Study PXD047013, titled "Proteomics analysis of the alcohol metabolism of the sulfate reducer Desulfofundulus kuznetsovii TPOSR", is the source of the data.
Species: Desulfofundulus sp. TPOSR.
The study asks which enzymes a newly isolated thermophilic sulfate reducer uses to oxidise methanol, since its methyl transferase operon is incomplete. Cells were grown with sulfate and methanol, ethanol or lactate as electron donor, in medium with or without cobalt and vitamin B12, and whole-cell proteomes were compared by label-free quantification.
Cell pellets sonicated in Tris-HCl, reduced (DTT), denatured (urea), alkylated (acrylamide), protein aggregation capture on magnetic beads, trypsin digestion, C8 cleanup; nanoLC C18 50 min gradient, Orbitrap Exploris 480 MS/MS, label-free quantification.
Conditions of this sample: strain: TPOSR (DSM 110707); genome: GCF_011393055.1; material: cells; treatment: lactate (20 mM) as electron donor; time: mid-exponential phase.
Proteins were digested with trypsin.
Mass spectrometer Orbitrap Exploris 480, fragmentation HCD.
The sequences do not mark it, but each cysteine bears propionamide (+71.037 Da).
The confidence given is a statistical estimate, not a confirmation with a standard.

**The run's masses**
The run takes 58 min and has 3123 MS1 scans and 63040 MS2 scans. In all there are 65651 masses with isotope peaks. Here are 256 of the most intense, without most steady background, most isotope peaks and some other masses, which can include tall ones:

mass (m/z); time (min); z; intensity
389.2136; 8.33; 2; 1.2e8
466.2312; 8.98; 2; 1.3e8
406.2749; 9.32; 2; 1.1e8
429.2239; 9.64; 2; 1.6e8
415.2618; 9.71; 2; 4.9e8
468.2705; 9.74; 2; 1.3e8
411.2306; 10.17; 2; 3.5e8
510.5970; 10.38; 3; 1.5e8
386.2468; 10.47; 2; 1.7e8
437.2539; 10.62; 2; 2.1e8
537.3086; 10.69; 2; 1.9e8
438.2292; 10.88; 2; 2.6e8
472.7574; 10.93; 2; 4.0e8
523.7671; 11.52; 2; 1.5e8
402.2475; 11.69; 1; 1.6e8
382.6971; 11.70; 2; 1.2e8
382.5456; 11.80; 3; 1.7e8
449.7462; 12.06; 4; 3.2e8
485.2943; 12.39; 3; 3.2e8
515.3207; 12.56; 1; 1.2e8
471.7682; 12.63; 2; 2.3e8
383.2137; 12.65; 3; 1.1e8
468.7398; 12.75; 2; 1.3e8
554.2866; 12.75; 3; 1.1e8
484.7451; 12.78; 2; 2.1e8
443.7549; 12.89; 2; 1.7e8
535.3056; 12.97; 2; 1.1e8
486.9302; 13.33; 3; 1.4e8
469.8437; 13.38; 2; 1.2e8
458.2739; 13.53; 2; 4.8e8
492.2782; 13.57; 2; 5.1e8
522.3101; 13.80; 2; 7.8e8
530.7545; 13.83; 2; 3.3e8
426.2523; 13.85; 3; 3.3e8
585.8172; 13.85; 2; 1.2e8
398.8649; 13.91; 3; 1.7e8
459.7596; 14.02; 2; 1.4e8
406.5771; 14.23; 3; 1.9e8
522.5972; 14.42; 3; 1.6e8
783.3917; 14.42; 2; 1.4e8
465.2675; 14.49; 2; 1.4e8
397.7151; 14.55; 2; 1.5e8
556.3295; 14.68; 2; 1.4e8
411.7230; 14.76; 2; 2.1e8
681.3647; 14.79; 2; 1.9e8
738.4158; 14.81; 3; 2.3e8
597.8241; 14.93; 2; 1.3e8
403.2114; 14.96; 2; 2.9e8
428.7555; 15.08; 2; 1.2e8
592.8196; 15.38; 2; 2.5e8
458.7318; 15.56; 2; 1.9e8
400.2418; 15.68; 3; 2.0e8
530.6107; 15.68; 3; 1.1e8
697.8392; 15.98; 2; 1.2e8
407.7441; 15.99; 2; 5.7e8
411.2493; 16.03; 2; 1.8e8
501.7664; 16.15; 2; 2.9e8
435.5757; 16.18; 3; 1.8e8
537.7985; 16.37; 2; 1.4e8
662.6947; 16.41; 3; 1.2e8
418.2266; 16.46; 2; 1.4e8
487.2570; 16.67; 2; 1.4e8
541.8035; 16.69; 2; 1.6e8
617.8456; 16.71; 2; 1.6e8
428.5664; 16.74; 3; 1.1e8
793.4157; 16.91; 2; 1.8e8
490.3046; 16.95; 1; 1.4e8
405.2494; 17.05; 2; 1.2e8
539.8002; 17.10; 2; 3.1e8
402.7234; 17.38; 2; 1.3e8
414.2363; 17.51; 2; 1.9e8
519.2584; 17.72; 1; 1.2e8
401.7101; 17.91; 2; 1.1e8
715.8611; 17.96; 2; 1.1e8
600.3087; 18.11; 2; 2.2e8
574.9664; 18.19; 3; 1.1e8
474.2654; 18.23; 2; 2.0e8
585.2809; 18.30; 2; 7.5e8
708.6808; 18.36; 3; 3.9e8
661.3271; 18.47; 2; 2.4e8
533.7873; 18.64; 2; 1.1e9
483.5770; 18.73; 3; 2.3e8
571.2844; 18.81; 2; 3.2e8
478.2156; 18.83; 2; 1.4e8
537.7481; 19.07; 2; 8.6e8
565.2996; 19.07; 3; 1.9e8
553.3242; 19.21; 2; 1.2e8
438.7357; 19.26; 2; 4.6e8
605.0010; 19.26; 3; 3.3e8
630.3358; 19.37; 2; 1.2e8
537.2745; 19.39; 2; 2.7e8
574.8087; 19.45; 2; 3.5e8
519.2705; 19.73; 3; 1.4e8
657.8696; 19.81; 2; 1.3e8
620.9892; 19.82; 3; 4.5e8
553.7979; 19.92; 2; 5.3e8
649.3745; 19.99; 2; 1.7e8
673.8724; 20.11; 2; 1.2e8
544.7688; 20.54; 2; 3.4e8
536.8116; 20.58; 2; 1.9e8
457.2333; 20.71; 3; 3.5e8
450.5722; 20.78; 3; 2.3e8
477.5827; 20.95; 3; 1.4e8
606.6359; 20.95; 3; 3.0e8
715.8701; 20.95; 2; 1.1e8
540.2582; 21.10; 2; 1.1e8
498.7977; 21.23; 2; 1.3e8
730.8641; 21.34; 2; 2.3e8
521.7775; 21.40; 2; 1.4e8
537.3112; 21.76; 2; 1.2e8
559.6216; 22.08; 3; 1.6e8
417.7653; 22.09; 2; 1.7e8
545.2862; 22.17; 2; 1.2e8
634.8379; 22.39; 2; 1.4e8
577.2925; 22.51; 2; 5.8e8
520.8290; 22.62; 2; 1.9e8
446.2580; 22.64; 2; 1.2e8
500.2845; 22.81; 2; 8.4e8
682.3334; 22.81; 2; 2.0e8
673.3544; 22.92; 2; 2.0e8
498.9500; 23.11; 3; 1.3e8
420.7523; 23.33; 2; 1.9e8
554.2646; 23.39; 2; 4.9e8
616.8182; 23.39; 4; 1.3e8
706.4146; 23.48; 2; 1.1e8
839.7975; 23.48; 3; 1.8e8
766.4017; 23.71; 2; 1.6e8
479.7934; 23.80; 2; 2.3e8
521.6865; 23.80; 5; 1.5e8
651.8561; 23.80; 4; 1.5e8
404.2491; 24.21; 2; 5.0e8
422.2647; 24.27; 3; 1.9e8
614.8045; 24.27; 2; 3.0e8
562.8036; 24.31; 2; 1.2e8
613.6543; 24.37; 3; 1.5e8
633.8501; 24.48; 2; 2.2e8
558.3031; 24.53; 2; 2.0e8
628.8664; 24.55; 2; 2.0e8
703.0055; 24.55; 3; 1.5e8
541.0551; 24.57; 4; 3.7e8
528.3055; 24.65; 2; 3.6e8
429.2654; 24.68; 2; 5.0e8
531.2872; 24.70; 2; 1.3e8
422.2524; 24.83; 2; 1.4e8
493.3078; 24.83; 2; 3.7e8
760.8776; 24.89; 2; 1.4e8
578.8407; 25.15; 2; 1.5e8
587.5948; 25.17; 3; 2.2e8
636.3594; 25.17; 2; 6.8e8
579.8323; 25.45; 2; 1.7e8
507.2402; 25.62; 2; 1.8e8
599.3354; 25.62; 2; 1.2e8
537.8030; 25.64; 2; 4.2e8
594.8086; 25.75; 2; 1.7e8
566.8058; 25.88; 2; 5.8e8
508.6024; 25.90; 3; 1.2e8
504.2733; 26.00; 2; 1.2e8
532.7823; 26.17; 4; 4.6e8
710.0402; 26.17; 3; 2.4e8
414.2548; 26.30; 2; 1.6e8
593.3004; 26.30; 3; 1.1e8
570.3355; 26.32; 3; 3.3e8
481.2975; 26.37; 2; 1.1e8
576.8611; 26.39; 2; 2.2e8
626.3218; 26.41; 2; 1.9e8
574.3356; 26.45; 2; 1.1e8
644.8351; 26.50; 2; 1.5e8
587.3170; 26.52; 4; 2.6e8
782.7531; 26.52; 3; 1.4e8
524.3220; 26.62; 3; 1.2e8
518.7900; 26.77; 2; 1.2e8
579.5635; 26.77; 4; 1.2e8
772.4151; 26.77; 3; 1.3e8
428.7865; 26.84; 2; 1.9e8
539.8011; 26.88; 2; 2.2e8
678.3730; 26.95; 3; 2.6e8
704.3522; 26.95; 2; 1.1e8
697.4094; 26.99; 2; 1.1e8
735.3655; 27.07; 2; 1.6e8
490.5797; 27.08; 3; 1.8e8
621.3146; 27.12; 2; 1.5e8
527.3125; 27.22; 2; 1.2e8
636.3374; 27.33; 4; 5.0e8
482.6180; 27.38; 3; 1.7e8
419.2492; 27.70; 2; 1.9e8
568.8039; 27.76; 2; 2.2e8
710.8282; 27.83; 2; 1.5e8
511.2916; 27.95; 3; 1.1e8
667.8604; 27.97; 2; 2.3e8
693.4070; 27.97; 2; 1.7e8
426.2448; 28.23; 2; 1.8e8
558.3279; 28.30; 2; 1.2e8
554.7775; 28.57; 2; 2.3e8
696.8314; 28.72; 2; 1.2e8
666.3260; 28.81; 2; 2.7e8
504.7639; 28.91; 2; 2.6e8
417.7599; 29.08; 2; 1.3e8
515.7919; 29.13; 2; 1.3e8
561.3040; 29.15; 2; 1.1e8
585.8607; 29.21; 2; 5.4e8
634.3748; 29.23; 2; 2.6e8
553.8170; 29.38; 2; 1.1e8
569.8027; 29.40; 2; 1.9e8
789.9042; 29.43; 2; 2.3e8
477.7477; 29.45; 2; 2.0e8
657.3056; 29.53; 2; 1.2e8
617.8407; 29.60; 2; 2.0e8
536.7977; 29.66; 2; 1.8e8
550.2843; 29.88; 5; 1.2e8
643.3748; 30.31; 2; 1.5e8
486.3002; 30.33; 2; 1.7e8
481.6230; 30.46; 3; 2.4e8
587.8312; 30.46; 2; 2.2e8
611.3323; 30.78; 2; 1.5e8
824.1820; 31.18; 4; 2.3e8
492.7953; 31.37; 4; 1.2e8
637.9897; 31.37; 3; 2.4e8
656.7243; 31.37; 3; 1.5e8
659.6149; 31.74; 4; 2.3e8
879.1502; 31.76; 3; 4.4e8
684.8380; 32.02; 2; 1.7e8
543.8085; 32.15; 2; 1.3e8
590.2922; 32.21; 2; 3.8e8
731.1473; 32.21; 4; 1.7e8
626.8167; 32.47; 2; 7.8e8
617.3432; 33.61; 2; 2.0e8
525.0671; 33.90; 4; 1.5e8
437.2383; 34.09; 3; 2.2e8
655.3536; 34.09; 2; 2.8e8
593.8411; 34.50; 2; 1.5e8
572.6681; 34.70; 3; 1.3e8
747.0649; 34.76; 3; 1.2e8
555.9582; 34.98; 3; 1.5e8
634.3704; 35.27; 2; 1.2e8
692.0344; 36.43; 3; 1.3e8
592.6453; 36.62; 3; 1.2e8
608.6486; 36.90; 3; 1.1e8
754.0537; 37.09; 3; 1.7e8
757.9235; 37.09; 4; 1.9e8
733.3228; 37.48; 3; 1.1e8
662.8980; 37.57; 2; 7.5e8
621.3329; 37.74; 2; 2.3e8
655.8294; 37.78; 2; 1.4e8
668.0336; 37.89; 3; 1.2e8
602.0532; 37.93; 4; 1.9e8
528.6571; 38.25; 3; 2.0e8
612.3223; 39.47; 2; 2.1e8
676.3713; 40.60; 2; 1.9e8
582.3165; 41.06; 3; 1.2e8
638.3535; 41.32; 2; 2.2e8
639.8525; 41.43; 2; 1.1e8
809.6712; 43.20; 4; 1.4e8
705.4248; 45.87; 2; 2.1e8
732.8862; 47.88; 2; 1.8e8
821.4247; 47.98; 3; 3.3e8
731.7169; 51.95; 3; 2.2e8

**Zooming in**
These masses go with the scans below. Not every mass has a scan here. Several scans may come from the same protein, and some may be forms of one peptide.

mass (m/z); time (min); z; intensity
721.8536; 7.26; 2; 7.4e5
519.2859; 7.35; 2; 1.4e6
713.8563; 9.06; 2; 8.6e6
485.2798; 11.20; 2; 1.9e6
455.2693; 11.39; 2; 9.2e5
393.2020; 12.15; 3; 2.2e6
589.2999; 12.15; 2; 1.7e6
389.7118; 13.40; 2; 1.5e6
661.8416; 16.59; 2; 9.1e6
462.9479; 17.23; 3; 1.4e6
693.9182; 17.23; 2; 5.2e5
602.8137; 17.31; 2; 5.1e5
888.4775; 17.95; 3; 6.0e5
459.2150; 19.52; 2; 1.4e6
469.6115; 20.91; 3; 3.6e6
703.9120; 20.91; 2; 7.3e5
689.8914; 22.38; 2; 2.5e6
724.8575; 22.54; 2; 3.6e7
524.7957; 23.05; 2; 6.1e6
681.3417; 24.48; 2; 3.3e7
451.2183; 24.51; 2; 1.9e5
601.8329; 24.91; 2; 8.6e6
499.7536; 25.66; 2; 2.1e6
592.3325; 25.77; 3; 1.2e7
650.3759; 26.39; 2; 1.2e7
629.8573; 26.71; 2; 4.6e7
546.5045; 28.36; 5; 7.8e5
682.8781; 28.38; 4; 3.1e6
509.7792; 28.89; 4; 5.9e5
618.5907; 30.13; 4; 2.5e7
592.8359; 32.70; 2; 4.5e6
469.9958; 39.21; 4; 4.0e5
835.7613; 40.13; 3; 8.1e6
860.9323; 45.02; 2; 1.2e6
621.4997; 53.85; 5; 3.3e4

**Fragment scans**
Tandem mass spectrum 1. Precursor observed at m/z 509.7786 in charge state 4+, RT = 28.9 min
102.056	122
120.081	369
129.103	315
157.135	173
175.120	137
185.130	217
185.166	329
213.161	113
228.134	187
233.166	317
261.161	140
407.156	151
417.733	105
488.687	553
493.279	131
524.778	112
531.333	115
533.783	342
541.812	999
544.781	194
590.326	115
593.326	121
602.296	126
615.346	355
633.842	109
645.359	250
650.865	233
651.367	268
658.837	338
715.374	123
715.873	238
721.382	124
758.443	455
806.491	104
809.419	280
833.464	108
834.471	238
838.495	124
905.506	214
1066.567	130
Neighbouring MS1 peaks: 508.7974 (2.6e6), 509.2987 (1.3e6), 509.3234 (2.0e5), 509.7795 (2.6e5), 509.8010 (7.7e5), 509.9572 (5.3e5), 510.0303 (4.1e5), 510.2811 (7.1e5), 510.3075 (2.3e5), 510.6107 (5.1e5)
Proposed peptide: KVVWQESLGTVYDKVER
Estimated probability: 0.90
Peak assignments: 175.120: y1 | 531.333: y4 | 809.419: y6 | 1066.567: y9 | 533.783: y9^2+ | 590.326: y10^2+ | 633.842: y11^2+ | 524.778: y9-H2O^2+ | 102.056: Imm-E

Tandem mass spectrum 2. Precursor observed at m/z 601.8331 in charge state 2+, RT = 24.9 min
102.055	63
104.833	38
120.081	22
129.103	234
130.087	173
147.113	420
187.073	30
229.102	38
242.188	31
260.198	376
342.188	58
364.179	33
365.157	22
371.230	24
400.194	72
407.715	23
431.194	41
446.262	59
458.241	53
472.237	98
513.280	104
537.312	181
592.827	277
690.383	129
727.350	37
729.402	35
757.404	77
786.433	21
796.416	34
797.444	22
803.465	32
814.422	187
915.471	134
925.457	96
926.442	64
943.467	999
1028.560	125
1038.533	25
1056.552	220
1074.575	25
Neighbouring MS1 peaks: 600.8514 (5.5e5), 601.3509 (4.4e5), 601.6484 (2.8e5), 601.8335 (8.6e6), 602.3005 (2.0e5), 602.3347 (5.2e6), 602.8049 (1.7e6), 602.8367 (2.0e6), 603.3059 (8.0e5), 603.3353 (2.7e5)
Proposed peptide: ENRLPFGEIK
Estimated probability: 0.99
Peak assignments: 147.113: y1 | 260.198: y2 | 446.262: y4 | 690.383: y6 | 803.465: y7 | 537.312: y9^2+ | 400.194: b3 | 513.280: b4 | 757.404: b6 | 814.422: b7 | 407.715: b7^2+ | 943.467: b8 | 472.237: b8^2+ | 1056.552: b9 | 129.103: y1-H2O | 130.087: y1-NH3 | 242.188: y2-H2O | 371.230: y3-H2O | 796.416: b7-H2O | 925.457: b8-H2O | 926.442: b8-NH3 | 1038.533: b9-H2O | 102.055: a1 | 729.402: a6 | 786.433: a7 | 915.471: a8 | 1028.560: a9 | 592.827: precursor-H2O^2+ | 187.073: GE internal | 431.194: PFGE internal | 120.081: Imm-F

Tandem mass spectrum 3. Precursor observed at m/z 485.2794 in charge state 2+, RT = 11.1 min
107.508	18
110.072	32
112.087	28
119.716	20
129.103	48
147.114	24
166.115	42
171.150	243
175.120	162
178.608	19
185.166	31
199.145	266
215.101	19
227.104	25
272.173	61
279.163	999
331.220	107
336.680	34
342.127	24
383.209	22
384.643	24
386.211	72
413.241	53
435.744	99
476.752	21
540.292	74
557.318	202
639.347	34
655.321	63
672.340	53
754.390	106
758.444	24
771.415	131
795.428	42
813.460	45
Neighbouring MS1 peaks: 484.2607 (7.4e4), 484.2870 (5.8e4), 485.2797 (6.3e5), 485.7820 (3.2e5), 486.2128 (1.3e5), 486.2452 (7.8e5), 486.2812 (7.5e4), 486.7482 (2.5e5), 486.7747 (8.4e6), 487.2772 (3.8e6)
Proposed peptide: VVVDPERR
Estimated probability: 0.95
Peak assignments: 175.120: y1 | 331.220: y2 | 557.318: y4 | 279.163: y4^2+ | 672.340: y5 | 336.680: y5^2+ | 771.415: y6 | 386.211: y6^2+ | 435.744: y7^2+ | 199.145: b2 | 413.241: b4 | 540.292: y4-NH3 | 655.321: y5-NH3 | 754.390: y6-NH3 | 171.150: a2 | 227.104: PE internal | 383.209: PER internal | 112.087: Imm-R-NH3

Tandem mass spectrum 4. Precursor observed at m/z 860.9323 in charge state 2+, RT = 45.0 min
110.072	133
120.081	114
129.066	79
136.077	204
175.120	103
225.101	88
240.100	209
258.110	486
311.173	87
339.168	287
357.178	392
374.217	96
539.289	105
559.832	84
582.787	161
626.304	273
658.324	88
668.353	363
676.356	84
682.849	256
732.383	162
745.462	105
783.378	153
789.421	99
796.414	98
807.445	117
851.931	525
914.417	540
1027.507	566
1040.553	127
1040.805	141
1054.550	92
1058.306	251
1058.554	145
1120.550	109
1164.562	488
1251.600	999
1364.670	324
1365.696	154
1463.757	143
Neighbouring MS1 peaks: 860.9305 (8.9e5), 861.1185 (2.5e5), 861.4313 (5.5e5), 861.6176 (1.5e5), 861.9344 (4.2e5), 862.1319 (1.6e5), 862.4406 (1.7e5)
Proposed peptide: EQVISHLMDFFAQR
Estimated probability: 0.99
Peak assignments: 175.120: y1 | 374.217: y3 | 668.353: y5 | 783.378: y6 | 914.417: y7 | 1027.507: y8 | 1164.562: y9 | 582.787: y9^2+ | 1251.600: y10 | 626.304: y10^2+ | 1364.670: y11 | 682.849: y11^2+ | 1463.757: y12 | 732.383: y12^2+ | 796.414: y13^2+ | 258.110: b2 | 357.178: b3 | 807.445: b7 | 240.100: b2-H2O | 339.168: b3-H2O | 539.289: b5-H2O | 676.356: b6-H2O | 789.421: b7-H2O | 851.931: precursor-H2O^2+ | 225.101: SH internal | 110.072: Imm-H | 120.081: Imm-F

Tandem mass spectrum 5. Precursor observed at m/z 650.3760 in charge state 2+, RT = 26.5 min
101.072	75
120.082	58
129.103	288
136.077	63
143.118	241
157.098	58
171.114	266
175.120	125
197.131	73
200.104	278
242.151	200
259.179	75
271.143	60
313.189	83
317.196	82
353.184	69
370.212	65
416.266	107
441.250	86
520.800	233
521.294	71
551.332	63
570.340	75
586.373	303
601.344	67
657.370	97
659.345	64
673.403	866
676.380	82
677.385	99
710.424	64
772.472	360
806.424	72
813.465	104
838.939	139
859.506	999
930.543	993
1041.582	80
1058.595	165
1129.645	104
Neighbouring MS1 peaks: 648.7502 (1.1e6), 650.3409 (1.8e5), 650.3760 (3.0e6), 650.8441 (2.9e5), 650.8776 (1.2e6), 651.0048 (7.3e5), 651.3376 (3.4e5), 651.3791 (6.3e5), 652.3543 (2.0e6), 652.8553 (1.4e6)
Proposed peptide: GLAQASVSGIVAAR
Estimated probability: 0.99
Peak assignments: 175.120: y1 | 317.196: y3 | 416.266: y4 | 586.373: y6 | 673.403: y7 | 772.472: y8 | 859.506: y9 | 930.543: y10 | 1058.595: y11 | 1129.645: y12 | 171.114: b2 | 242.151: b3 | 370.212: b4 | 441.250: b5 | 1041.582: y11-NH3 | 520.800: y11-H2O^2+ | 521.294: y11-NH3^2+ | 353.184: b4-NH3 | 143.118: a2 | 200.104: AQ internal | 271.143: AQA internal | 313.189: LAQ internal | 101.072: Imm-Q

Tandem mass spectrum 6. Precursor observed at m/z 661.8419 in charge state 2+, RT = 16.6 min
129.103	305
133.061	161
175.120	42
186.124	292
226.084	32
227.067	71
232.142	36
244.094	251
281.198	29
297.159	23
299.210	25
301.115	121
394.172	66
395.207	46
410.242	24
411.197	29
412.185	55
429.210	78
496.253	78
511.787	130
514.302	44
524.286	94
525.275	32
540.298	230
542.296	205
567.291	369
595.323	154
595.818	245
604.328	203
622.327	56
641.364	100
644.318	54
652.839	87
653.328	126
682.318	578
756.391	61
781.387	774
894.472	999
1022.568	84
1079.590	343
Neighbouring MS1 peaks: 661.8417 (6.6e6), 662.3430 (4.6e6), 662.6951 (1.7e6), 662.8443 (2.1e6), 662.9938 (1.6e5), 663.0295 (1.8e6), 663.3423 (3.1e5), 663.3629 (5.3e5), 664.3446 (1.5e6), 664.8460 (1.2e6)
Proposed peptide: DQGKLVDATYGR
Estimated probability: 0.99
Peak assignments: 175.120: y1 | 232.142: y2 | 395.207: y3 | 496.253: y4 | 567.291: y5 | 682.318: y6 | 781.387: y7 | 894.472: y8 | 1022.568: y9 | 511.787: y9^2+ | 1079.590: y10 | 540.298: y10^2+ | 604.328: y11^2+ | 244.094: b2 | 301.115: b3 | 429.210: b4 | 542.296: b5 | 641.364: b6 | 756.391: b7 | 595.323: y11-H2O^2+ | 595.818: y11-NH3^2+ | 226.084: b2-H2O | 227.067: b2-NH3 | 411.197: b4-H2O | 412.185: b4-NH3 | 524.286: b5-H2O | 514.302: a5 | 652.839: precursor-H2O^2+ | 653.328: precursor-NH3^2+ | 186.124: GK internal | 299.210: GKL internal

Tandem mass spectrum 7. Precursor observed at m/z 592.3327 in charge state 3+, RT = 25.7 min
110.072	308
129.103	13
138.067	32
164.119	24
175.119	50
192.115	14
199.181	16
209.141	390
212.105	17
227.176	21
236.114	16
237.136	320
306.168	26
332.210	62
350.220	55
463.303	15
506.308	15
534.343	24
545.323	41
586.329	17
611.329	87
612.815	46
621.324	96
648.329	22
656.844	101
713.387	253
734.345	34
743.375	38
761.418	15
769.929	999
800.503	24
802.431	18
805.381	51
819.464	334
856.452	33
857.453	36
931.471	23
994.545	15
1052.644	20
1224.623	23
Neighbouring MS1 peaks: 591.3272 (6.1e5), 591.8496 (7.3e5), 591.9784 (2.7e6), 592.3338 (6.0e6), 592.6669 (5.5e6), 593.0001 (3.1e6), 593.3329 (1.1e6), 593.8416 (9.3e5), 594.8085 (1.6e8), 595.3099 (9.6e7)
Proposed peptide: none found

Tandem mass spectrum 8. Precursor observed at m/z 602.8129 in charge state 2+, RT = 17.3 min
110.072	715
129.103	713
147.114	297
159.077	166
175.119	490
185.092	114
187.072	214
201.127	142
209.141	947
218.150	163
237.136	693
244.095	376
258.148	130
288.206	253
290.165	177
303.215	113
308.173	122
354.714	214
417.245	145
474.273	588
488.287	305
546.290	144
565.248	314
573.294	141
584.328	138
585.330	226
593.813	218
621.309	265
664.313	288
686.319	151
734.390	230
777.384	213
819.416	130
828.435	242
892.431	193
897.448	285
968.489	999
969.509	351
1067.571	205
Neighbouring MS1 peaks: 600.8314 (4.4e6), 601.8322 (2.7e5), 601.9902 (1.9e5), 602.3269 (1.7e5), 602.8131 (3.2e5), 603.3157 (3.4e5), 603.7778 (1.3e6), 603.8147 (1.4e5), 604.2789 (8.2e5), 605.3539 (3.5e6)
Proposed peptide: HVAYLGMGTQK
Estimated probability: 0.99
Peak assignments: 147.114: y1 | 621.309: y6 | 734.390: y7 | 897.448: y8 | 968.489: y9 | 1067.571: y10 | 237.136: b2 | 308.173: b3 | 584.328: b5 | 129.103: y1-H2O | 258.148: y2-NH3 | 290.165: b3-H2O | 209.141: a2 | 593.813: precursor-H2O^2+ | 159.077: GT internal | 110.072: Imm-H

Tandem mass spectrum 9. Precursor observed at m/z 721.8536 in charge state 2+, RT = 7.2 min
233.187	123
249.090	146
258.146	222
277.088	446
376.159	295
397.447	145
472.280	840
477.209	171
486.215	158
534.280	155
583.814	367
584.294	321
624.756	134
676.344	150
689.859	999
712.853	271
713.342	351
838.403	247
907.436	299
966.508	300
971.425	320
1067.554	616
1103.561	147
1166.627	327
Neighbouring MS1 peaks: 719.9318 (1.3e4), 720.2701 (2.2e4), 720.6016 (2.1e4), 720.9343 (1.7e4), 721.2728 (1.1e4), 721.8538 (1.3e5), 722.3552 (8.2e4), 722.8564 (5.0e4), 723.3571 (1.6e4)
Proposed peptide: M[Oxidation]EVTKDNHPVEK
Estimated probability: 0.90
Peak assignments: 472.280: y4 | 838.403: y7 | 966.508: y8 | 1067.554: y9 | 534.280: y9^2+ | 1166.627: y10 | 583.814: y10^2+ | 277.088: b2 | 376.159: b3 | 477.209: b4 | 971.425: b8 | 486.215: b8^2+ | 258.146: y2-H2O | 907.436: b8-CH4SO | 1103.561: b10-CH4SO | 249.090: a2 | 689.859: precursor-CH4SO^2+ | 712.853: precursor-H2O^2+ | 713.342: precursor-NH3^2+

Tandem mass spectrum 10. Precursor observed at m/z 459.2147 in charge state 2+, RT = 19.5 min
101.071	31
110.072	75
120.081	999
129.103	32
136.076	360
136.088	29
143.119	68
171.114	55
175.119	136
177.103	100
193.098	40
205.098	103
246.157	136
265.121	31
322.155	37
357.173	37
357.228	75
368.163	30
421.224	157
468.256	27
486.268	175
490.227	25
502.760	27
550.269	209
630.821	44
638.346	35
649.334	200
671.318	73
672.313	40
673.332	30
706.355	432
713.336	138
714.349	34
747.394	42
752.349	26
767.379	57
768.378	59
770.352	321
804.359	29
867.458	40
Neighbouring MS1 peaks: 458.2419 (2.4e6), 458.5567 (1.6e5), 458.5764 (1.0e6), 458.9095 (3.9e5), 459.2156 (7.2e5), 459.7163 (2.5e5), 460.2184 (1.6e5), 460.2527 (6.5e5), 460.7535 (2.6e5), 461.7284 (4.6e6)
Proposed peptide: FGYEVM[Oxidation]R
Estimated probability: 0.99
Peak assignments: 175.119: y1 | 322.155: y2 | 421.224: y3 | 550.269: y4 | 713.336: y5 | 357.173: y5^2+ | 770.352: y6 | 205.098: b2 | 368.163: b3 | 357.228: y3-CH4SO | 486.268: y4-CH4SO | 649.334: y5-CH4SO | 706.355: y6-CH4SO | 752.349: y6-H2O | 177.103: a2 | 120.081: Imm-F | 136.076: Imm-Y

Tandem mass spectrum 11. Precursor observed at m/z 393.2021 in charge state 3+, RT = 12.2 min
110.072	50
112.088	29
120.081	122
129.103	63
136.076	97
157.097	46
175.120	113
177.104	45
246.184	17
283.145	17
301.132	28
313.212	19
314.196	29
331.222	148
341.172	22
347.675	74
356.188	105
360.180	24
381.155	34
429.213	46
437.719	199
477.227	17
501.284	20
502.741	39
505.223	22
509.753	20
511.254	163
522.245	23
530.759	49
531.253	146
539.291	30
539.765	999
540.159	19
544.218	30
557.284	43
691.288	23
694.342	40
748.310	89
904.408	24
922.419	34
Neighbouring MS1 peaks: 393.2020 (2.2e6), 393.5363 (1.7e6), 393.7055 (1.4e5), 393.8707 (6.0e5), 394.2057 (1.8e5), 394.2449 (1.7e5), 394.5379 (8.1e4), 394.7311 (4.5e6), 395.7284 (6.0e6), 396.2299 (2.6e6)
Proposed peptide: VGFYHQDRR
Estimated probability: 0.99
Peak assignments: 175.120: y1 | 331.222: y2 | 356.188: y5^2+ | 437.719: y6^2+ | 511.254: y7^2+ | 341.172: y7^3+ | 539.765: y8^2+ | 360.180: y8^3+ | 157.097: b2 | 313.212: y2-H2O | 314.196: y2-NH3 | 557.284: y4-NH3 | 694.342: y5-NH3 | 347.675: y5-NH3^2+ | 502.741: y7-NH3^2+ | 530.759: y8-H2O^2+ | 531.253: y8-NH3^2+ | 129.103: a2 | 301.132: YH internal | 381.155: HQD internal | 505.223: GFYH internal | 544.218: YHQD internal | 110.072: Imm-H | 112.088: Imm-R-NH3 | 120.081: Imm-F | 136.076: Imm-Y

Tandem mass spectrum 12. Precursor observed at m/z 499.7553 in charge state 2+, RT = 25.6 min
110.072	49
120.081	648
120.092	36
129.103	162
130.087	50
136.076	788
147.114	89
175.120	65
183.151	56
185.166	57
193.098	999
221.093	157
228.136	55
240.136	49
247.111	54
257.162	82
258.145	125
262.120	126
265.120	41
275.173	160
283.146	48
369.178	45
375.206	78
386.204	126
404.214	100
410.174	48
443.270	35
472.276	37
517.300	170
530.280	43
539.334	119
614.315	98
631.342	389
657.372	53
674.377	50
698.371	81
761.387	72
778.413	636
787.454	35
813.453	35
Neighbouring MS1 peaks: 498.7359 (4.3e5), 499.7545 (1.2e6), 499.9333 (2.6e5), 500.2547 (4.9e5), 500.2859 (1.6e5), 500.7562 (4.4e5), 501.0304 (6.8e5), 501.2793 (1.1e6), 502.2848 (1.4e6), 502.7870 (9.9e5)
Proposed peptide: GYFNLEQK
Estimated probability: 0.99
Peak assignments: 147.114: y1 | 275.173: y2 | 404.214: y3 | 517.300: y4 | 631.342: y5 | 778.413: y6 | 221.093: b2 | 129.103: y1-H2O | 130.087: y1-NH3 | 257.162: y2-H2O | 258.145: y2-NH3 | 386.204: y3-H2O | 614.315: y5-NH3 | 761.387: y6-NH3 | 193.098: a2 | 228.136: NL internal | 262.120: FN internal | 375.206: FNL internal | 120.081: Imm-F | 136.076: Imm-Y

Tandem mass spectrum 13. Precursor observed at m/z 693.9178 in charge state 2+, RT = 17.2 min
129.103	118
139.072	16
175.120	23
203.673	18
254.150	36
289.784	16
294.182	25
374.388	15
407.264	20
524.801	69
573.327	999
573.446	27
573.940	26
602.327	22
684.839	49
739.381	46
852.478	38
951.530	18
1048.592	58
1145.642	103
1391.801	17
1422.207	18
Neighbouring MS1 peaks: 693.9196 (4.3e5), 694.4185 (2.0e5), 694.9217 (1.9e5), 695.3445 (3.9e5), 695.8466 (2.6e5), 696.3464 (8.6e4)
Proposed peptide: IKPPVLHGEQIR
Estimated probability: 0.99
Peak assignments: 175.120: y1 | 602.327: y5 | 739.381: y6 | 852.478: y7 | 951.530: y8 | 1048.592: y9 | 524.801: y9^2+ | 1145.642: y10 | 573.327: y10^2+ | 294.182: PPV internal | 407.264: PPVL internal

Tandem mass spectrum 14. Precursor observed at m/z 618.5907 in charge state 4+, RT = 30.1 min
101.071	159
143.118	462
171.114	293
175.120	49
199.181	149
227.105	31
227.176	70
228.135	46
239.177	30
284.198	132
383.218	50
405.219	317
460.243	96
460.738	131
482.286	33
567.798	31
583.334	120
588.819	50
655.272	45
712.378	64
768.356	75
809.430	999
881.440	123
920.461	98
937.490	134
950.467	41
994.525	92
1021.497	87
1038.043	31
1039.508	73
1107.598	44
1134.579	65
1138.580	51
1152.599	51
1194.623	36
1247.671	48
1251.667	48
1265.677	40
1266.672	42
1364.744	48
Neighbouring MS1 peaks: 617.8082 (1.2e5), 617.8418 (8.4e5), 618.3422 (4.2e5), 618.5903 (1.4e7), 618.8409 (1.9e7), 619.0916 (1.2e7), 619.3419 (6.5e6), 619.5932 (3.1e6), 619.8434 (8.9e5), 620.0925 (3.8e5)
Proposed peptide: AVIITDSDHVILSAVQPETVAHR
Estimated probability: 0.99
Peak assignments: 175.120: y1 | 383.218: y3 | 482.286: y4 | 583.334: y5 | 712.378: y6 | 809.430: y7 | 405.219: y7^2+ | 937.490: y8 | 1107.598: y10 | 1194.623: y11 | 1038.043: y19^2+ | 171.114: b2 | 284.198: b3 | 1364.744: b13 | 920.461: y8-NH3 | 460.243: y8-H2O^2+ | 460.738: y8-NH3^2+ | 143.118: a2 | 199.181: II-CO internal | 227.105: PE internal | 227.176: II internal | 228.135: VQ internal | 101.071: Imm-Q

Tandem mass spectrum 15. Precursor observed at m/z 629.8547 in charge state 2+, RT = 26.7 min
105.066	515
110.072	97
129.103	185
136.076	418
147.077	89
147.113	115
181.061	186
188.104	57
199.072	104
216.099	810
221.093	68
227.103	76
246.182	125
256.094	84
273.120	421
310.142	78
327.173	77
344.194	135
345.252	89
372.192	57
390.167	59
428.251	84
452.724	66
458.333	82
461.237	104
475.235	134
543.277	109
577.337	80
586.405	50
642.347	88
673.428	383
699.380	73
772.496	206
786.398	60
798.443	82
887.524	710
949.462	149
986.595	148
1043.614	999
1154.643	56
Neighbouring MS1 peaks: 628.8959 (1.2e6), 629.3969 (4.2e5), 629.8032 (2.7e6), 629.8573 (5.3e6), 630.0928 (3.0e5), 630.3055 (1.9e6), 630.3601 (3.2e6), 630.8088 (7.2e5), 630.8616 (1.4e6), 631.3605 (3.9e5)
Proposed peptide: SQGVDVSQLVVK
Estimated probability: 0.99
Peak assignments: 147.113: y1 | 246.182: y2 | 345.252: y3 | 458.333: y4 | 673.428: y6 | 772.496: y7 | 887.524: y8 | 986.595: y9 | 1043.614: y10 | 216.099: b2 | 273.120: b3 | 372.192: b4 | 129.103: y1-H2O | 1154.643: y11-NH3 | 577.337: y11-H2O^2+ | 199.072: b2-NH3 | 256.094: b3-NH3 | 188.104: a2 | 344.194: a4 | 428.251: VSQL internal

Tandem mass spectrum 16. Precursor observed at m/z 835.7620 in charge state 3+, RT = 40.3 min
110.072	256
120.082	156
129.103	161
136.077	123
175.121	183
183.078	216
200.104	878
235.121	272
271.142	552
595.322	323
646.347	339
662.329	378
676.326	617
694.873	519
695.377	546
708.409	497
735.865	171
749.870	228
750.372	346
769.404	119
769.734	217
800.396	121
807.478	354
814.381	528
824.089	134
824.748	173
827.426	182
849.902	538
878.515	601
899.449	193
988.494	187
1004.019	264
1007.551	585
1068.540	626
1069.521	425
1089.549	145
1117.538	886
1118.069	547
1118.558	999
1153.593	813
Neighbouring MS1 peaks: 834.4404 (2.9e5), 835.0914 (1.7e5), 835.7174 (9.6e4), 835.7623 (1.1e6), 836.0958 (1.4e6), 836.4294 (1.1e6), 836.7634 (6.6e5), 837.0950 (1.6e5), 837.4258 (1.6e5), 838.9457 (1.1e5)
Proposed peptide: AQAVEAFRDEPHFEAVLTAFTR
Estimated probability: 0.99
Peak assignments: 175.121: y1 | 595.322: y5 | 708.409: y6 | 807.478: y7 | 878.515: y8 | 1007.551: y9 | 646.347: y11^2+ | 694.873: y12^2+ | 1004.019: y17^2+ | 1068.540: y18^2+ | 1118.069: y19^2+ | 1153.593: y20^2+ | 200.104: b2 | 271.142: b3 | 988.494: b9 | 1117.538: b10 | 676.326: b12^2+ | 749.870: b13^2+ | 814.381: b14^2+ | 849.902: b15^2+ | 899.449: b16^2+ | 183.078: b2-NH3 | 235.121: PH internal | 110.072: Imm-H | 120.082: Imm-F | 695.377: y12^2+ iso1 | 750.372: b13^2+ iso1

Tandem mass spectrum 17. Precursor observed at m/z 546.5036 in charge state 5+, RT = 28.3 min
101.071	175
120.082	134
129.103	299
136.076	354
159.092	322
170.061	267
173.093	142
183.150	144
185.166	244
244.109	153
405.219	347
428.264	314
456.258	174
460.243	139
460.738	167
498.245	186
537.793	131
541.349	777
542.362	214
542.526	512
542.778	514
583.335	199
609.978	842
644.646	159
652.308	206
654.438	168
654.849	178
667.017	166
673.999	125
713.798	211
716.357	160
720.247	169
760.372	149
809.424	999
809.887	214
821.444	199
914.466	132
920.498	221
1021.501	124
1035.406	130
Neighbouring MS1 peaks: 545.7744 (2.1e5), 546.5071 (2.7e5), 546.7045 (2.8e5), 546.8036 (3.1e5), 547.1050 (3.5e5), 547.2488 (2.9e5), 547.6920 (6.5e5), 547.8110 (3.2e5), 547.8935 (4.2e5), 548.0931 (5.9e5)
Compared with scan 14, the neutral mass is about 257.15 Da heavier. Recurring here: scan 14's y5, y7 and y7^2+. Moved by the same mass: that scan's b2 to 428.264 (b4 here), b3 to 541.349 (b5 here).
Proposed peptide: TRAVIITDSDHVILSAVQPETVAHR
Estimated probability: 0.90
Peak assignments: 583.335: y5 | 809.424: y7 | 405.219: y7^2+ | 428.264: b4 | 541.349: b5 | 654.438: b6 | 654.849: b12^2+ | 460.243: y8-H2O^2+ | 460.738: y8-NH3^2+ | 101.071: Imm-Q

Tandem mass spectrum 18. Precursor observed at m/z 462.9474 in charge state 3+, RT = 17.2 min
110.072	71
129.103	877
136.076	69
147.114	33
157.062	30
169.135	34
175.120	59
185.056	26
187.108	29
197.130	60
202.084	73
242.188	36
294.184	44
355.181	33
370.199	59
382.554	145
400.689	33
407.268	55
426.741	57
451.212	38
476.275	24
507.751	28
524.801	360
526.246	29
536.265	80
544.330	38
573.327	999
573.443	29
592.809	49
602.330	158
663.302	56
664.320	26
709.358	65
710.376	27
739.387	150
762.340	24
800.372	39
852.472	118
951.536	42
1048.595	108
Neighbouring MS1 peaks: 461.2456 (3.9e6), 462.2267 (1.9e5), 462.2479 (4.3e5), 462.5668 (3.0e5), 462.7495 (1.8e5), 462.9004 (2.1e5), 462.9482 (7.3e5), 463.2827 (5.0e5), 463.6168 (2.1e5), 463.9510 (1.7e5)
Same neutral mass as scan 13, at another charge and at about the same time. Recurring here: scan 13's y1, y5, y6, y7, y8, y9, y9^2+ and y10^2+.
Proposed peptide: IKPPVLHGEQIR
Estimated probability: 0.99
Peak assignments: 175.120: y1 | 602.330: y5 | 739.387: y6 | 370.199: y6^2+ | 852.472: y7 | 426.741: y7^2+ | 951.536: y8 | 476.275: y8^2+ | 1048.595: y9 | 524.801: y9^2+ | 573.327: y10^2+ | 382.554: y10^3+ | 242.188: b2 | 169.135: PV-CO internal | 197.130: PV internal | 294.184: PPV internal | 407.268: PPVL internal | 544.330: PPVLH internal | 110.072: Imm-H

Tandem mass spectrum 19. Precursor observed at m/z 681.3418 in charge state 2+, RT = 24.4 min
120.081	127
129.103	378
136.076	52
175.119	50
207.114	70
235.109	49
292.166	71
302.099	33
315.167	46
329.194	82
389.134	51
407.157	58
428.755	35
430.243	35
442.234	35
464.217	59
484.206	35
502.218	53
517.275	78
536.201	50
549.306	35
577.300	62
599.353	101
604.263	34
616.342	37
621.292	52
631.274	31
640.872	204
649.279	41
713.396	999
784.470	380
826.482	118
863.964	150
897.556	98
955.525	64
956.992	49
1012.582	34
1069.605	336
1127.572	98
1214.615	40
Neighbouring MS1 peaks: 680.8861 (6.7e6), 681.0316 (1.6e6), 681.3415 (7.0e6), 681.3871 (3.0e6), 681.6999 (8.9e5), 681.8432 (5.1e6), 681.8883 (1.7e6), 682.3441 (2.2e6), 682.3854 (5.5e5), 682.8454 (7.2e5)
Proposed peptide: FSGDELPVSTPGR
Estimated probability: 0.99
Peak assignments: 175.119: y1 | 329.194: y3 | 430.243: y4 | 517.275: y5 | 616.342: y6 | 713.396: y7 | 826.482: y8 | 955.525: y9 | 1127.572: y11 | 1214.615: y12 | 235.109: b2 | 407.157: b4 | 536.201: b5 | 649.279: b6 | 631.274: b6-H2O | 207.114: a2 | 621.292: a6 | 302.099: GDE internal | 389.134: SGDE internal | 120.081: Imm-F

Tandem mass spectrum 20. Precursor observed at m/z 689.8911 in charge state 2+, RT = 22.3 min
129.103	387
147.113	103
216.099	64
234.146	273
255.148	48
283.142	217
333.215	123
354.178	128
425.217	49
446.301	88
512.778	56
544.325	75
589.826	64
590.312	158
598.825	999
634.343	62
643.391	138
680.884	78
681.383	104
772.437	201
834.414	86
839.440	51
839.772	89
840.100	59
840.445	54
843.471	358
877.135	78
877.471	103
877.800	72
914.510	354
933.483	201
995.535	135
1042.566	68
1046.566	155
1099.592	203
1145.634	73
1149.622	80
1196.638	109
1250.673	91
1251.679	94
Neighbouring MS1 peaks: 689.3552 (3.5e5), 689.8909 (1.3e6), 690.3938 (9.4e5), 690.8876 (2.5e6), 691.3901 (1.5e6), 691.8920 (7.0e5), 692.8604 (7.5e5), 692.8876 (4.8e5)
Proposed peptide: KTGNTNFAVLVSK
Estimated probability: 0.99
Peak assignments: 147.113: y1 | 234.146: y2 | 333.215: y3 | 446.301: y4 | 1149.622: y11 | 1250.673: y12 | 834.414: b8 | 933.483: b9 | 1046.566: b10 | 1145.634: b11 | 129.103: y1-H2O | 680.884: precursor-H2O^2+ | 681.383: precursor-NH3^2+ | 1251.679: y12 iso1
Another precursor seems to contribute: LAPGQAAEVNLAAR, charge 2, m/z 690.89; its peaks: 544.325: y5 | 643.391: y6 | 772.437: y7 | 843.471: y8 | 914.510: y9 | 1042.566: y10 | 1099.592: y11 | 1196.638: y12

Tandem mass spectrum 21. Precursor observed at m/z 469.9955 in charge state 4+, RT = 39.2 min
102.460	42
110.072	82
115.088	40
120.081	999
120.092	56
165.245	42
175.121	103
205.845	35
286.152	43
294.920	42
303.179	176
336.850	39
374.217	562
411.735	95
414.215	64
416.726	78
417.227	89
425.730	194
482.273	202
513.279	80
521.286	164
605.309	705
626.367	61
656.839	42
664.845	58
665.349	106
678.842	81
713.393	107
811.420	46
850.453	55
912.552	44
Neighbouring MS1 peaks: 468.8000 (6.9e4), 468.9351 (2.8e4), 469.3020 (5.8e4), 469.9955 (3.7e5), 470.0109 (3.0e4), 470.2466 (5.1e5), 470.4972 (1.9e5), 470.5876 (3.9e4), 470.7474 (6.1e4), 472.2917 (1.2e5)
Against scan 4, this peptide measures about 156.10 Da heavier. Shared peaks include that scan's y1 and y3. Shifted by that mass: that scan's b2 to 414.215 (b3 here), b3 to 513.279 (b4 here).
Proposed peptide: REQVISHLMDFFAQR
Estimated probability: 0.99
Peak assignments: 175.121: y1 | 303.179: y2 | 374.217: y3 | 521.286: y4 | 286.152: b2 | 414.215: b3 | 513.279: b4 | 626.367: b5 | 713.393: b6 | 850.453: b7 | 425.730: b7^2+ | 482.273: b8^2+ | 605.309: b10^2+ | 678.842: b11^2+ | 416.726: b7-H2O^2+ | 110.072: Imm-H | 120.081: Imm-F

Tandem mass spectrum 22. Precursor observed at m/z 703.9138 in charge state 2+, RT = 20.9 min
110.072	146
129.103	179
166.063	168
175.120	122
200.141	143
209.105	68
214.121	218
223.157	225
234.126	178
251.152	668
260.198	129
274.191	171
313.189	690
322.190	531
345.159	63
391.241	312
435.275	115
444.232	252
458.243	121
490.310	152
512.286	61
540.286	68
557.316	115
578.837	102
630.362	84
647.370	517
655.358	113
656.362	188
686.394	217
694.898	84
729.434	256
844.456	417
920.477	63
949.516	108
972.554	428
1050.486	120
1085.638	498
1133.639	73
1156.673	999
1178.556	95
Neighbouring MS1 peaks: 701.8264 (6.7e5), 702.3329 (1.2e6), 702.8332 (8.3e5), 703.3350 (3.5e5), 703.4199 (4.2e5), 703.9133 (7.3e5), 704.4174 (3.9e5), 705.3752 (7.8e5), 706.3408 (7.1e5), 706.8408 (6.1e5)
Proposed peptide: LHALKDVNLEVR
Estimated probability: 0.99
Peak assignments: 175.120: y1 | 274.191: y2 | 630.362: y5 | 729.434: y6 | 844.456: y7 | 972.554: y8 | 1085.638: y9 | 1156.673: y10 | 578.837: y10^2+ | 647.370: y11^2+ | 251.152: b2 | 322.190: b3 | 435.275: b4 | 1133.639: b10 | 223.157: a2 | 694.898: precursor-H2O^2+ | 209.105: HA internal | 214.121: VN internal | 110.072: Imm-H

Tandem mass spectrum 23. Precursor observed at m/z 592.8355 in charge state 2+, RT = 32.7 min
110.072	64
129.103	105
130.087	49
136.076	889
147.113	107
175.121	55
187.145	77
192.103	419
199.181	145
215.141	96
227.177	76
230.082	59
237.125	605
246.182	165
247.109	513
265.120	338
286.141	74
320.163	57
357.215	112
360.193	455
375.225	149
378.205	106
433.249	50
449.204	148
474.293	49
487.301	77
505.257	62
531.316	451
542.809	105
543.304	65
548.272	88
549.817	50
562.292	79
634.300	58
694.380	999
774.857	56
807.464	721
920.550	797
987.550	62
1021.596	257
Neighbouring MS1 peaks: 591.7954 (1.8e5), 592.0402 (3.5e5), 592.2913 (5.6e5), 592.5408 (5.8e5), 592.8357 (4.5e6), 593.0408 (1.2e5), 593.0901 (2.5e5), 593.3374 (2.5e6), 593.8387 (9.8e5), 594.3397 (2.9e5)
Proposed peptide: YTLLYGVEVK
Estimated probability: 0.99
Peak assignments: 147.113: y1 | 246.182: y2 | 375.225: y3 | 474.293: y4 | 531.316: y5 | 694.380: y6 | 807.464: y7 | 920.550: y8 | 1021.596: y9 | 265.120: b2 | 378.205: b3 | 129.103: y1-H2O | 130.087: y1-NH3 | 357.215: y3-H2O | 247.109: b2-H2O | 360.193: b3-H2O | 237.125: a2 | 187.145: TL-CO internal | 199.181: LL-CO internal | 215.141: TL internal | 227.177: LL internal | 286.141: GVE internal | 320.163: YGV internal | 433.249: LYGV internal | 449.204: YGVE internal | 136.076: Imm-Y

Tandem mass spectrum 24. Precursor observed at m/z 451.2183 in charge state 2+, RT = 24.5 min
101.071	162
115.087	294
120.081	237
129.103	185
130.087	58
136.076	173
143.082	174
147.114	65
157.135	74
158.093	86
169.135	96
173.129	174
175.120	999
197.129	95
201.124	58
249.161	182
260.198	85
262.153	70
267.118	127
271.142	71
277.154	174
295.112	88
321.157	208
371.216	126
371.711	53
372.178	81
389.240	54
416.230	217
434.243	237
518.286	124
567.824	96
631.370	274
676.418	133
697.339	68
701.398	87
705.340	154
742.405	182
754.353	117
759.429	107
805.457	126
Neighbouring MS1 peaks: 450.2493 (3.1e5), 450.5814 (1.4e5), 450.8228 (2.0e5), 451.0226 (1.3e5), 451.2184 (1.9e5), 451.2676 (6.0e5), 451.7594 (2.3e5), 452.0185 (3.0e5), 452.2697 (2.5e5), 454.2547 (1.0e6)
Relative to scan 10, the neutral mass is about 15.99 Da lighter. Recurring here: scan 10's y1. Moved by the same mass: scan 10's y5 to 697.339, y6 to 754.353.
Proposed peptide: FGYEVMR
Estimated probability: 0.90
Peak assignments: 175.120: y1 | 697.339: y5 | 754.353: y6 | 158.093: y1-NH3 | 120.081: Imm-F | 136.076: Imm-Y

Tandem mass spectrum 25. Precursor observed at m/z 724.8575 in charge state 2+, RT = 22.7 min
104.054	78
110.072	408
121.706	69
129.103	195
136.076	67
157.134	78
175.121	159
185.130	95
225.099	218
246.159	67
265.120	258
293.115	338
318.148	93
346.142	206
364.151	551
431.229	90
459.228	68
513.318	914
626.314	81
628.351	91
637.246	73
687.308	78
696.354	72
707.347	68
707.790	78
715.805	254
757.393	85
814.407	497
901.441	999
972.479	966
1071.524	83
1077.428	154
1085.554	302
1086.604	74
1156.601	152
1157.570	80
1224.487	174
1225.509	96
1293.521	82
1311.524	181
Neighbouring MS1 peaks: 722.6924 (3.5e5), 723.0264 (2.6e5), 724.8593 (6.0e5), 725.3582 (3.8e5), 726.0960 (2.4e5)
Proposed peptide: EYALASGEDPAVAR
Estimated probability: 0.99
Peak assignments: 175.121: y1 | 246.159: y2 | 513.318: y5 | 628.351: y6 | 757.393: y7 | 814.407: y8 | 901.441: y9 | 972.479: y10 | 1085.554: y11 | 1156.601: y12 | 293.115: b2 | 364.151: b3 | 346.142: b3-H2O | 459.228: b4-H2O | 265.120: a2 | 157.134: AL-CO internal | 185.130: AL internal | 136.076: Imm-Y

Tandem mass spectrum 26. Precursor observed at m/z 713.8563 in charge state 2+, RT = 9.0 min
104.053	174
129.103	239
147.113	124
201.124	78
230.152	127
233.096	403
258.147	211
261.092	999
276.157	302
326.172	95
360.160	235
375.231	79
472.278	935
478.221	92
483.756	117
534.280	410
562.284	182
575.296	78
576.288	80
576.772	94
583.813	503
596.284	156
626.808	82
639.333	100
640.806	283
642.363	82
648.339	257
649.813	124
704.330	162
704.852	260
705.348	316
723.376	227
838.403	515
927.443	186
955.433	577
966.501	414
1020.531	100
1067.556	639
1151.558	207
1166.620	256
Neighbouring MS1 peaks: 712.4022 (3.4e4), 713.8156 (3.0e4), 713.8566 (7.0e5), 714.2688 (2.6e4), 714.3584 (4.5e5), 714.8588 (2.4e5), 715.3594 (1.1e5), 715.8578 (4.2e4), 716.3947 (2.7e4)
Against scan 9, this peptide measures about 15.99 Da lighter. Recurring here: that scan's y4, y7, y8, y9, y9^2+, y10 and y10^2+. Shifted by that mass, divided by the ion's charge: scan 9's b2 to 261.092, b3 to 360.160, b8 to 955.433, b8^2+ to 478.221.
Proposed peptide: MEVTKDNHPVEK
Estimated probability: 0.99
Peak assignments: 147.113: y1 | 276.157: y2 | 375.231: y3 | 472.278: y4 | 723.376: y6 | 838.403: y7 | 966.501: y8 | 483.756: y8^2+ | 1067.556: y9 | 534.280: y9^2+ | 1166.620: y10 | 583.813: y10^2+ | 648.339: y11^2+ | 261.092: b2 | 360.160: b3 | 704.330: b6 | 955.433: b8 | 478.221: b8^2+ | 1151.558: b10 | 576.288: b10^2+ | 640.806: b11^2+ | 129.103: y1-H2O | 258.147: y2-H2O | 575.296: y10-NH3^2+ | 639.333: y11-H2O^2+ | 233.096: a2 | 927.443: a8 | 704.852: precursor-H2O^2+ | 705.348: precursor-NH3^2+ | 201.124: VT internal | 230.152: TK internal | 326.172: PVE internal | 104.053: Imm-M

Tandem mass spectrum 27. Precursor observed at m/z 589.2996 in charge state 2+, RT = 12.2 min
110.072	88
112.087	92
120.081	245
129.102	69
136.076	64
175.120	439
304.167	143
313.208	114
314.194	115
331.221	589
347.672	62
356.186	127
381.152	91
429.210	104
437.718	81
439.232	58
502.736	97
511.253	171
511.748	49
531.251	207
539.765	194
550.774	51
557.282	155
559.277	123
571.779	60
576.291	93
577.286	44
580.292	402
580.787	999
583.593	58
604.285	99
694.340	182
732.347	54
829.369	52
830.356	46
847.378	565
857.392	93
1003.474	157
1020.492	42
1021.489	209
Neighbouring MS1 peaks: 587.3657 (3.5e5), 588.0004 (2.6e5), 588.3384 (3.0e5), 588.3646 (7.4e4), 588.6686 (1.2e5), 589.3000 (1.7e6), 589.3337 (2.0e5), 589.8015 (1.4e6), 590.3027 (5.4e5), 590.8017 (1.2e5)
The same neutral mass as scan 11, at another charge and at about the same time. Recurring here: that scan's y1, y2, y5^2+, y6^2+, y7^2+ and y8^2+.
Proposed peptide: VGFYHQDRR
Estimated probability: 0.99
Peak assignments: 175.120: y1 | 331.221: y2 | 356.186: y5^2+ | 437.718: y6^2+ | 1021.489: y7 | 511.253: y7^2+ | 539.765: y8^2+ | 304.167: b3 | 604.285: b5 | 732.347: b6 | 847.378: b7 | 1003.474: b8 | 313.208: y2-H2O | 314.194: y2-NH3 | 557.282: y4-NH3 | 694.340: y5-NH3 | 347.672: y5-NH3^2+ | 857.392: y6-NH3 | 429.210: y6-NH3^2+ | 502.736: y7-NH3^2+ | 531.251: y8-NH3^2+ | 829.369: b7-H2O | 830.356: b7-NH3 | 129.102: a2 | 576.291: a5 | 580.292: precursor-H2O^2+ | 580.787: precursor-NH3^2+ | 381.152: HQD internal | 110.072: Imm-H | 112.087: Imm-R-NH3 | 120.081: Imm-F | 136.076: Imm-Y

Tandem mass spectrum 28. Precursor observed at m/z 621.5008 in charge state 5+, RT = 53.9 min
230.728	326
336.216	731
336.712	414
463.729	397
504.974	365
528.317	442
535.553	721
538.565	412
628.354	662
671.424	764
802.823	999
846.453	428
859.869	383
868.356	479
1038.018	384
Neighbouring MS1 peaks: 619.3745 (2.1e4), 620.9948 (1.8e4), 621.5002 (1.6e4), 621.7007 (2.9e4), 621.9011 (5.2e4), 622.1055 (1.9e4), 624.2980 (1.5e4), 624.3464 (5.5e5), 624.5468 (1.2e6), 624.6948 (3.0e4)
Proposed peptide: unknown

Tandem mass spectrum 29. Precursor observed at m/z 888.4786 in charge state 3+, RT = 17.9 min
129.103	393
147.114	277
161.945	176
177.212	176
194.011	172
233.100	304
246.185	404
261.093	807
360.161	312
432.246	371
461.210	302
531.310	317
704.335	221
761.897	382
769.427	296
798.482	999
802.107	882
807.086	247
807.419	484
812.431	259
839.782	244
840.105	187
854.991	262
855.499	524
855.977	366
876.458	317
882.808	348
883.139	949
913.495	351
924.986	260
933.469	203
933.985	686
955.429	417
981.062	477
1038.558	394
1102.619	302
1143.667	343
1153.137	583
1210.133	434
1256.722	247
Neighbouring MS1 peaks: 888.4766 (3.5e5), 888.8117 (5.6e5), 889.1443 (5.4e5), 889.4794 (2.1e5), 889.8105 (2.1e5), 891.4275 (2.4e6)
Against scan 26, this peptide measures about 1236.72 Da heavier. Recurring here: scan 26's b2, b3, b6, b8 and y1.
Proposed peptide: MEVTKDNHPVEKLTKDPAVVGEVK
Estimated probability: 0.90
Peak assignments: 147.114: y1 | 246.185: y2 | 432.246: y4 | 531.310: y5 | 798.482: y8 | 913.495: y9 | 854.991: y16^2+ | 261.093: b2 | 360.161: b3 | 461.210: b4 | 704.335: b6 | 955.429: b8 | 933.469: b16^2+ | 129.103: y1-H2O | 233.100: a2 | 882.808: precursor-NH3^3+ | 855.499: y16^2+ iso1 | 883.139: precursor-NH3^3+ iso1

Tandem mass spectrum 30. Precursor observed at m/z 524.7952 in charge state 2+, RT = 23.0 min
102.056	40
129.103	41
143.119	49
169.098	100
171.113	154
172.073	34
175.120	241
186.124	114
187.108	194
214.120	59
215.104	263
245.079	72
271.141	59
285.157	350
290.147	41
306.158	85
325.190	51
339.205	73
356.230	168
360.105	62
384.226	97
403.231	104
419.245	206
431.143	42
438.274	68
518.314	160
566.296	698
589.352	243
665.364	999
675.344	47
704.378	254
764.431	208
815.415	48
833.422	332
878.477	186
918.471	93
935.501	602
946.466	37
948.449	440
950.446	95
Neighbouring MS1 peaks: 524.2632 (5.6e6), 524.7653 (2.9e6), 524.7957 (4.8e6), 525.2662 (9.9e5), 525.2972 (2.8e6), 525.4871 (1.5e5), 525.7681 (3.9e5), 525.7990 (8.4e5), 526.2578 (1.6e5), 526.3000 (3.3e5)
Proposed peptide: IGNVVYIDR
Estimated probability: 0.99
Peak assignments: 175.120: y1 | 290.147: y2 | 403.231: y3 | 566.296: y4 | 665.364: y5 | 764.431: y6 | 878.477: y7 | 935.501: y8 | 171.113: b2 | 285.157: b3 | 384.226: b4 | 918.471: y8-NH3 | 143.119: a2 | 356.230: a4 | 172.073: GN internal | 186.124: NV-CO internal | 214.120: NV internal | 271.141: GNV internal

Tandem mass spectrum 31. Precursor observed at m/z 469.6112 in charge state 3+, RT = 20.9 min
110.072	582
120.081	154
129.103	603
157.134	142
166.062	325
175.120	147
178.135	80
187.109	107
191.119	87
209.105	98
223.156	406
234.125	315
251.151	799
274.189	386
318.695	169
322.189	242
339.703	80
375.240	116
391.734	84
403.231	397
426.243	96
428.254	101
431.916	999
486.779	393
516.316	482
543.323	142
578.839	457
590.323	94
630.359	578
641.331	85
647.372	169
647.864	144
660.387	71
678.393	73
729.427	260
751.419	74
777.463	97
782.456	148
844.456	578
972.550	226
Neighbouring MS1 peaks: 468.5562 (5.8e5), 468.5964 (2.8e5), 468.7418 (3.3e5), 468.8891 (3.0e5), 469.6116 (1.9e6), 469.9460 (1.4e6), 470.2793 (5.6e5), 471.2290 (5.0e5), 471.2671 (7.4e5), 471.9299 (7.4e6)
Same neutral mass as scan 22, at another charge and at about the same time. Recurring here: scan 22's y1, y2, y5, y6, y7, y8, y10^2+ and y11^2+.
Proposed peptide: LHALKDVNLEVR
Estimated probability: 0.99
Peak assignments: 175.120: y1 | 274.189: y2 | 403.231: y3 | 516.316: y4 | 630.359: y5 | 729.427: y6 | 844.456: y7 | 972.550: y8 | 486.779: y8^2+ | 543.323: y9^2+ | 578.839: y10^2+ | 647.372: y11^2+ | 431.916: y11^3+ | 251.151: b2 | 322.189: b3 | 678.393: b6 | 339.703: b6^2+ | 777.463: b7 | 660.387: b6-H2O | 223.156: a2 | 209.105: HA internal | 428.254: ALKD internal | 110.072: Imm-H

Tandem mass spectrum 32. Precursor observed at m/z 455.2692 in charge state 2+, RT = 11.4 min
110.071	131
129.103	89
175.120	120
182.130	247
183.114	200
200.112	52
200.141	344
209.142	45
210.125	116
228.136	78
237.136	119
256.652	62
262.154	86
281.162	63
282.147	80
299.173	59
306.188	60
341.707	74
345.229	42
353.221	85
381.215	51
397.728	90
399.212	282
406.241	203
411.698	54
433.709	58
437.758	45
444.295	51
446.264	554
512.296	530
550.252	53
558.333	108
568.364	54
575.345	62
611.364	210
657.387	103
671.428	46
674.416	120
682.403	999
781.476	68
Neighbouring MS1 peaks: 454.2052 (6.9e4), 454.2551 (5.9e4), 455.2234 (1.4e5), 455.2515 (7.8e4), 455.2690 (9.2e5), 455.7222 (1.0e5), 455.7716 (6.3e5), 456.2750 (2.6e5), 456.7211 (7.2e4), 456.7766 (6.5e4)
Proposed peptide: QVAVLHSR
Estimated probability: 0.99
Peak assignments: 175.120: y1 | 262.154: y2 | 399.212: y3 | 512.296: y4 | 256.652: y4^2+ | 611.364: y5 | 306.188: y5^2+ | 682.403: y6 | 341.707: y6^2+ | 781.476: y7 | 228.136: b2 | 299.173: b3 | 210.125: b2-H2O | 281.162: b3-H2O | 282.147: b3-NH3 | 381.215: b4-NH3 | 200.141: a2 | 446.264: precursor-H2O^2+ | 110.071: Imm-H

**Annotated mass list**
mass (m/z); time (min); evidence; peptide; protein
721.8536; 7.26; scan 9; M[Oxidation]EVTKDNHPVEK; nuoB
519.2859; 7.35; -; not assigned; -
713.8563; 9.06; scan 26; MEVTKDNHPVEK; nuoB
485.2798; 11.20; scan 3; VVVDPERR; glyS
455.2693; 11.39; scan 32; QVAVLHSR; priA
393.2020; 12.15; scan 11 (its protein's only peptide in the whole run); VGFYHQDRR; PPC domain-containing protein (A0A1M6J5Q3) (rests on one peptide)
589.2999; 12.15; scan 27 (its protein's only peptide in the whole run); VGFYHQDRR; PPC domain-containing protein (A0A1M6J5Q3) (rests on one peptide)
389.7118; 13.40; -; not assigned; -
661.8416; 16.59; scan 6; DQGKLVDATYGR; Putative regulatory protein SAMN02745219_00477 (A0A1M6BQF0)
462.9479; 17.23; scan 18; IKPPVLHGEQIR; priA
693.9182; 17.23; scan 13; IKPPVLHGEQIR; priA
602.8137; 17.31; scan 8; HVAYLGMGTQK; priA
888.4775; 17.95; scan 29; MEVTKDNHPVEKLTKDPAVVGEVK; nuoB
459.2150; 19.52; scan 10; FGYEVM[Oxidation]R; nuoB
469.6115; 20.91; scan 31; LHALKDVNLEVR; Amino acid ABC transporter ATP-binding protein, PAAT family (TC 3.A.1.3.-) (A0A1M6M7Z5)
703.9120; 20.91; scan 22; LHALKDVNLEVR; Amino acid ABC transporter ATP-binding protein, PAAT family (TC 3.A.1.3.-) (A0A1M6M7Z5)
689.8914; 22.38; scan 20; KTGNTNFAVLVSK; FAD-dependent protein C-terminal domain-containing protein (A0A1M6D481)
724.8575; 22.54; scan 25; EYALASGEDPAVAR; glyS
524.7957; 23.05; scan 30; IGNVVYIDR; murA
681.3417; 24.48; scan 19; FSGDELPVSTPGR; glyS
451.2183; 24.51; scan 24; FGYEVMR; nuoB
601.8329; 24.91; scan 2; ENRLPFGEIK; glyS
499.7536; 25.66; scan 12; GYFNLEQK; murA
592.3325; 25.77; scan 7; not assigned; -
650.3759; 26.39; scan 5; GLAQASVSGIVAAR; FAD-dependent protein C-terminal domain-containing protein (A0A1M6D481)
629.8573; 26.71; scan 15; SQGVDVSQLVVK; glyS
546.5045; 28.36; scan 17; TRAVIITDSDHVILSAVQPETVAHR; Putative regulatory protein SAMN02745219_00477 (A0A1M6BQF0)
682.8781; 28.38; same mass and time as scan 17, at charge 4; TRAVIITDSDHVILSAVQPETVAHR; Putative regulatory protein SAMN02745219_00477 (A0A1M6BQF0)
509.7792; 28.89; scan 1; KVVWQESLGTVYDKVER; glyS
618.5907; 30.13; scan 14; AVIITDSDHVILSAVQPETVAHR; Putative regulatory protein SAMN02745219_00477 (A0A1M6BQF0)
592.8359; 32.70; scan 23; YTLLYGVEVK; FAD-dependent protein C-terminal domain-containing protein (A0A1M6D481)
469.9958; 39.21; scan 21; REQVISHLMDFFAQR; glyS
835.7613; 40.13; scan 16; AQAVEAFRDEPHFEAVLTAFTR; glyS
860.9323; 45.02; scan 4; EQVISHLMDFFAQR; glyS
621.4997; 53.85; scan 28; not assigned; -

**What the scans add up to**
- Scans 1, 2, 3, 4, 15, 16, 19, 21 and 25: 9 peptides of Glycine--tRNA ligase beta subunit (glyS, A0A1M6A5V4, Desulfofundulus thermosubterraneus). These scans cover residues 37-46, 97-108, 214-221, 350-366, 417-430, 440-452, 523-537 and 570-591 of its 701 residues.
- Scans 5, 20 and 23: 3 peptides of FAD-dependent protein C-terminal domain-containing protein (SAMN02745219_00819, A0A1M6D481, Desulfofundulus thermosubterraneus). These scans cover residues 298-310, 403-412 and 443-456 of its 465 residues.
- Scans 6, 14 and 17: 3 peptides of Putative regulatory protein SAMN02745219_00477 (SAMN02745219_00477, A0A1M6BQF0, Desulfofundulus thermosubterraneus). These scans cover residues 39-50 and 52-76 of its 93 residues.
- Scans 8, 13, 18 and 32: 3 peptides of Replication restart protein PriA (priA, A0A1M6BQB5, Desulfofundulus thermosubterraneus). These scans cover residues 191-202, 272-279 and 486-496 of its 733 residues.
- Scans 9, 10, 24, 26 and 29: 3 peptides of NADH-quinone oxidoreductase subunit B (nuoB, A0A1M6KVK7, Desulfofundulus thermosubterraneus). These scans cover residues 1-24 and 72-78 of its 179 residues.
- Scans 12 and 30: 2 peptides of UDP-N-acetylglucosamine 1-carboxyvinyltransferase (murA, A0A1M6D9B2, Desulfofundulus thermosubterraneus). These scans cover residues 391-407 of its 437 residues.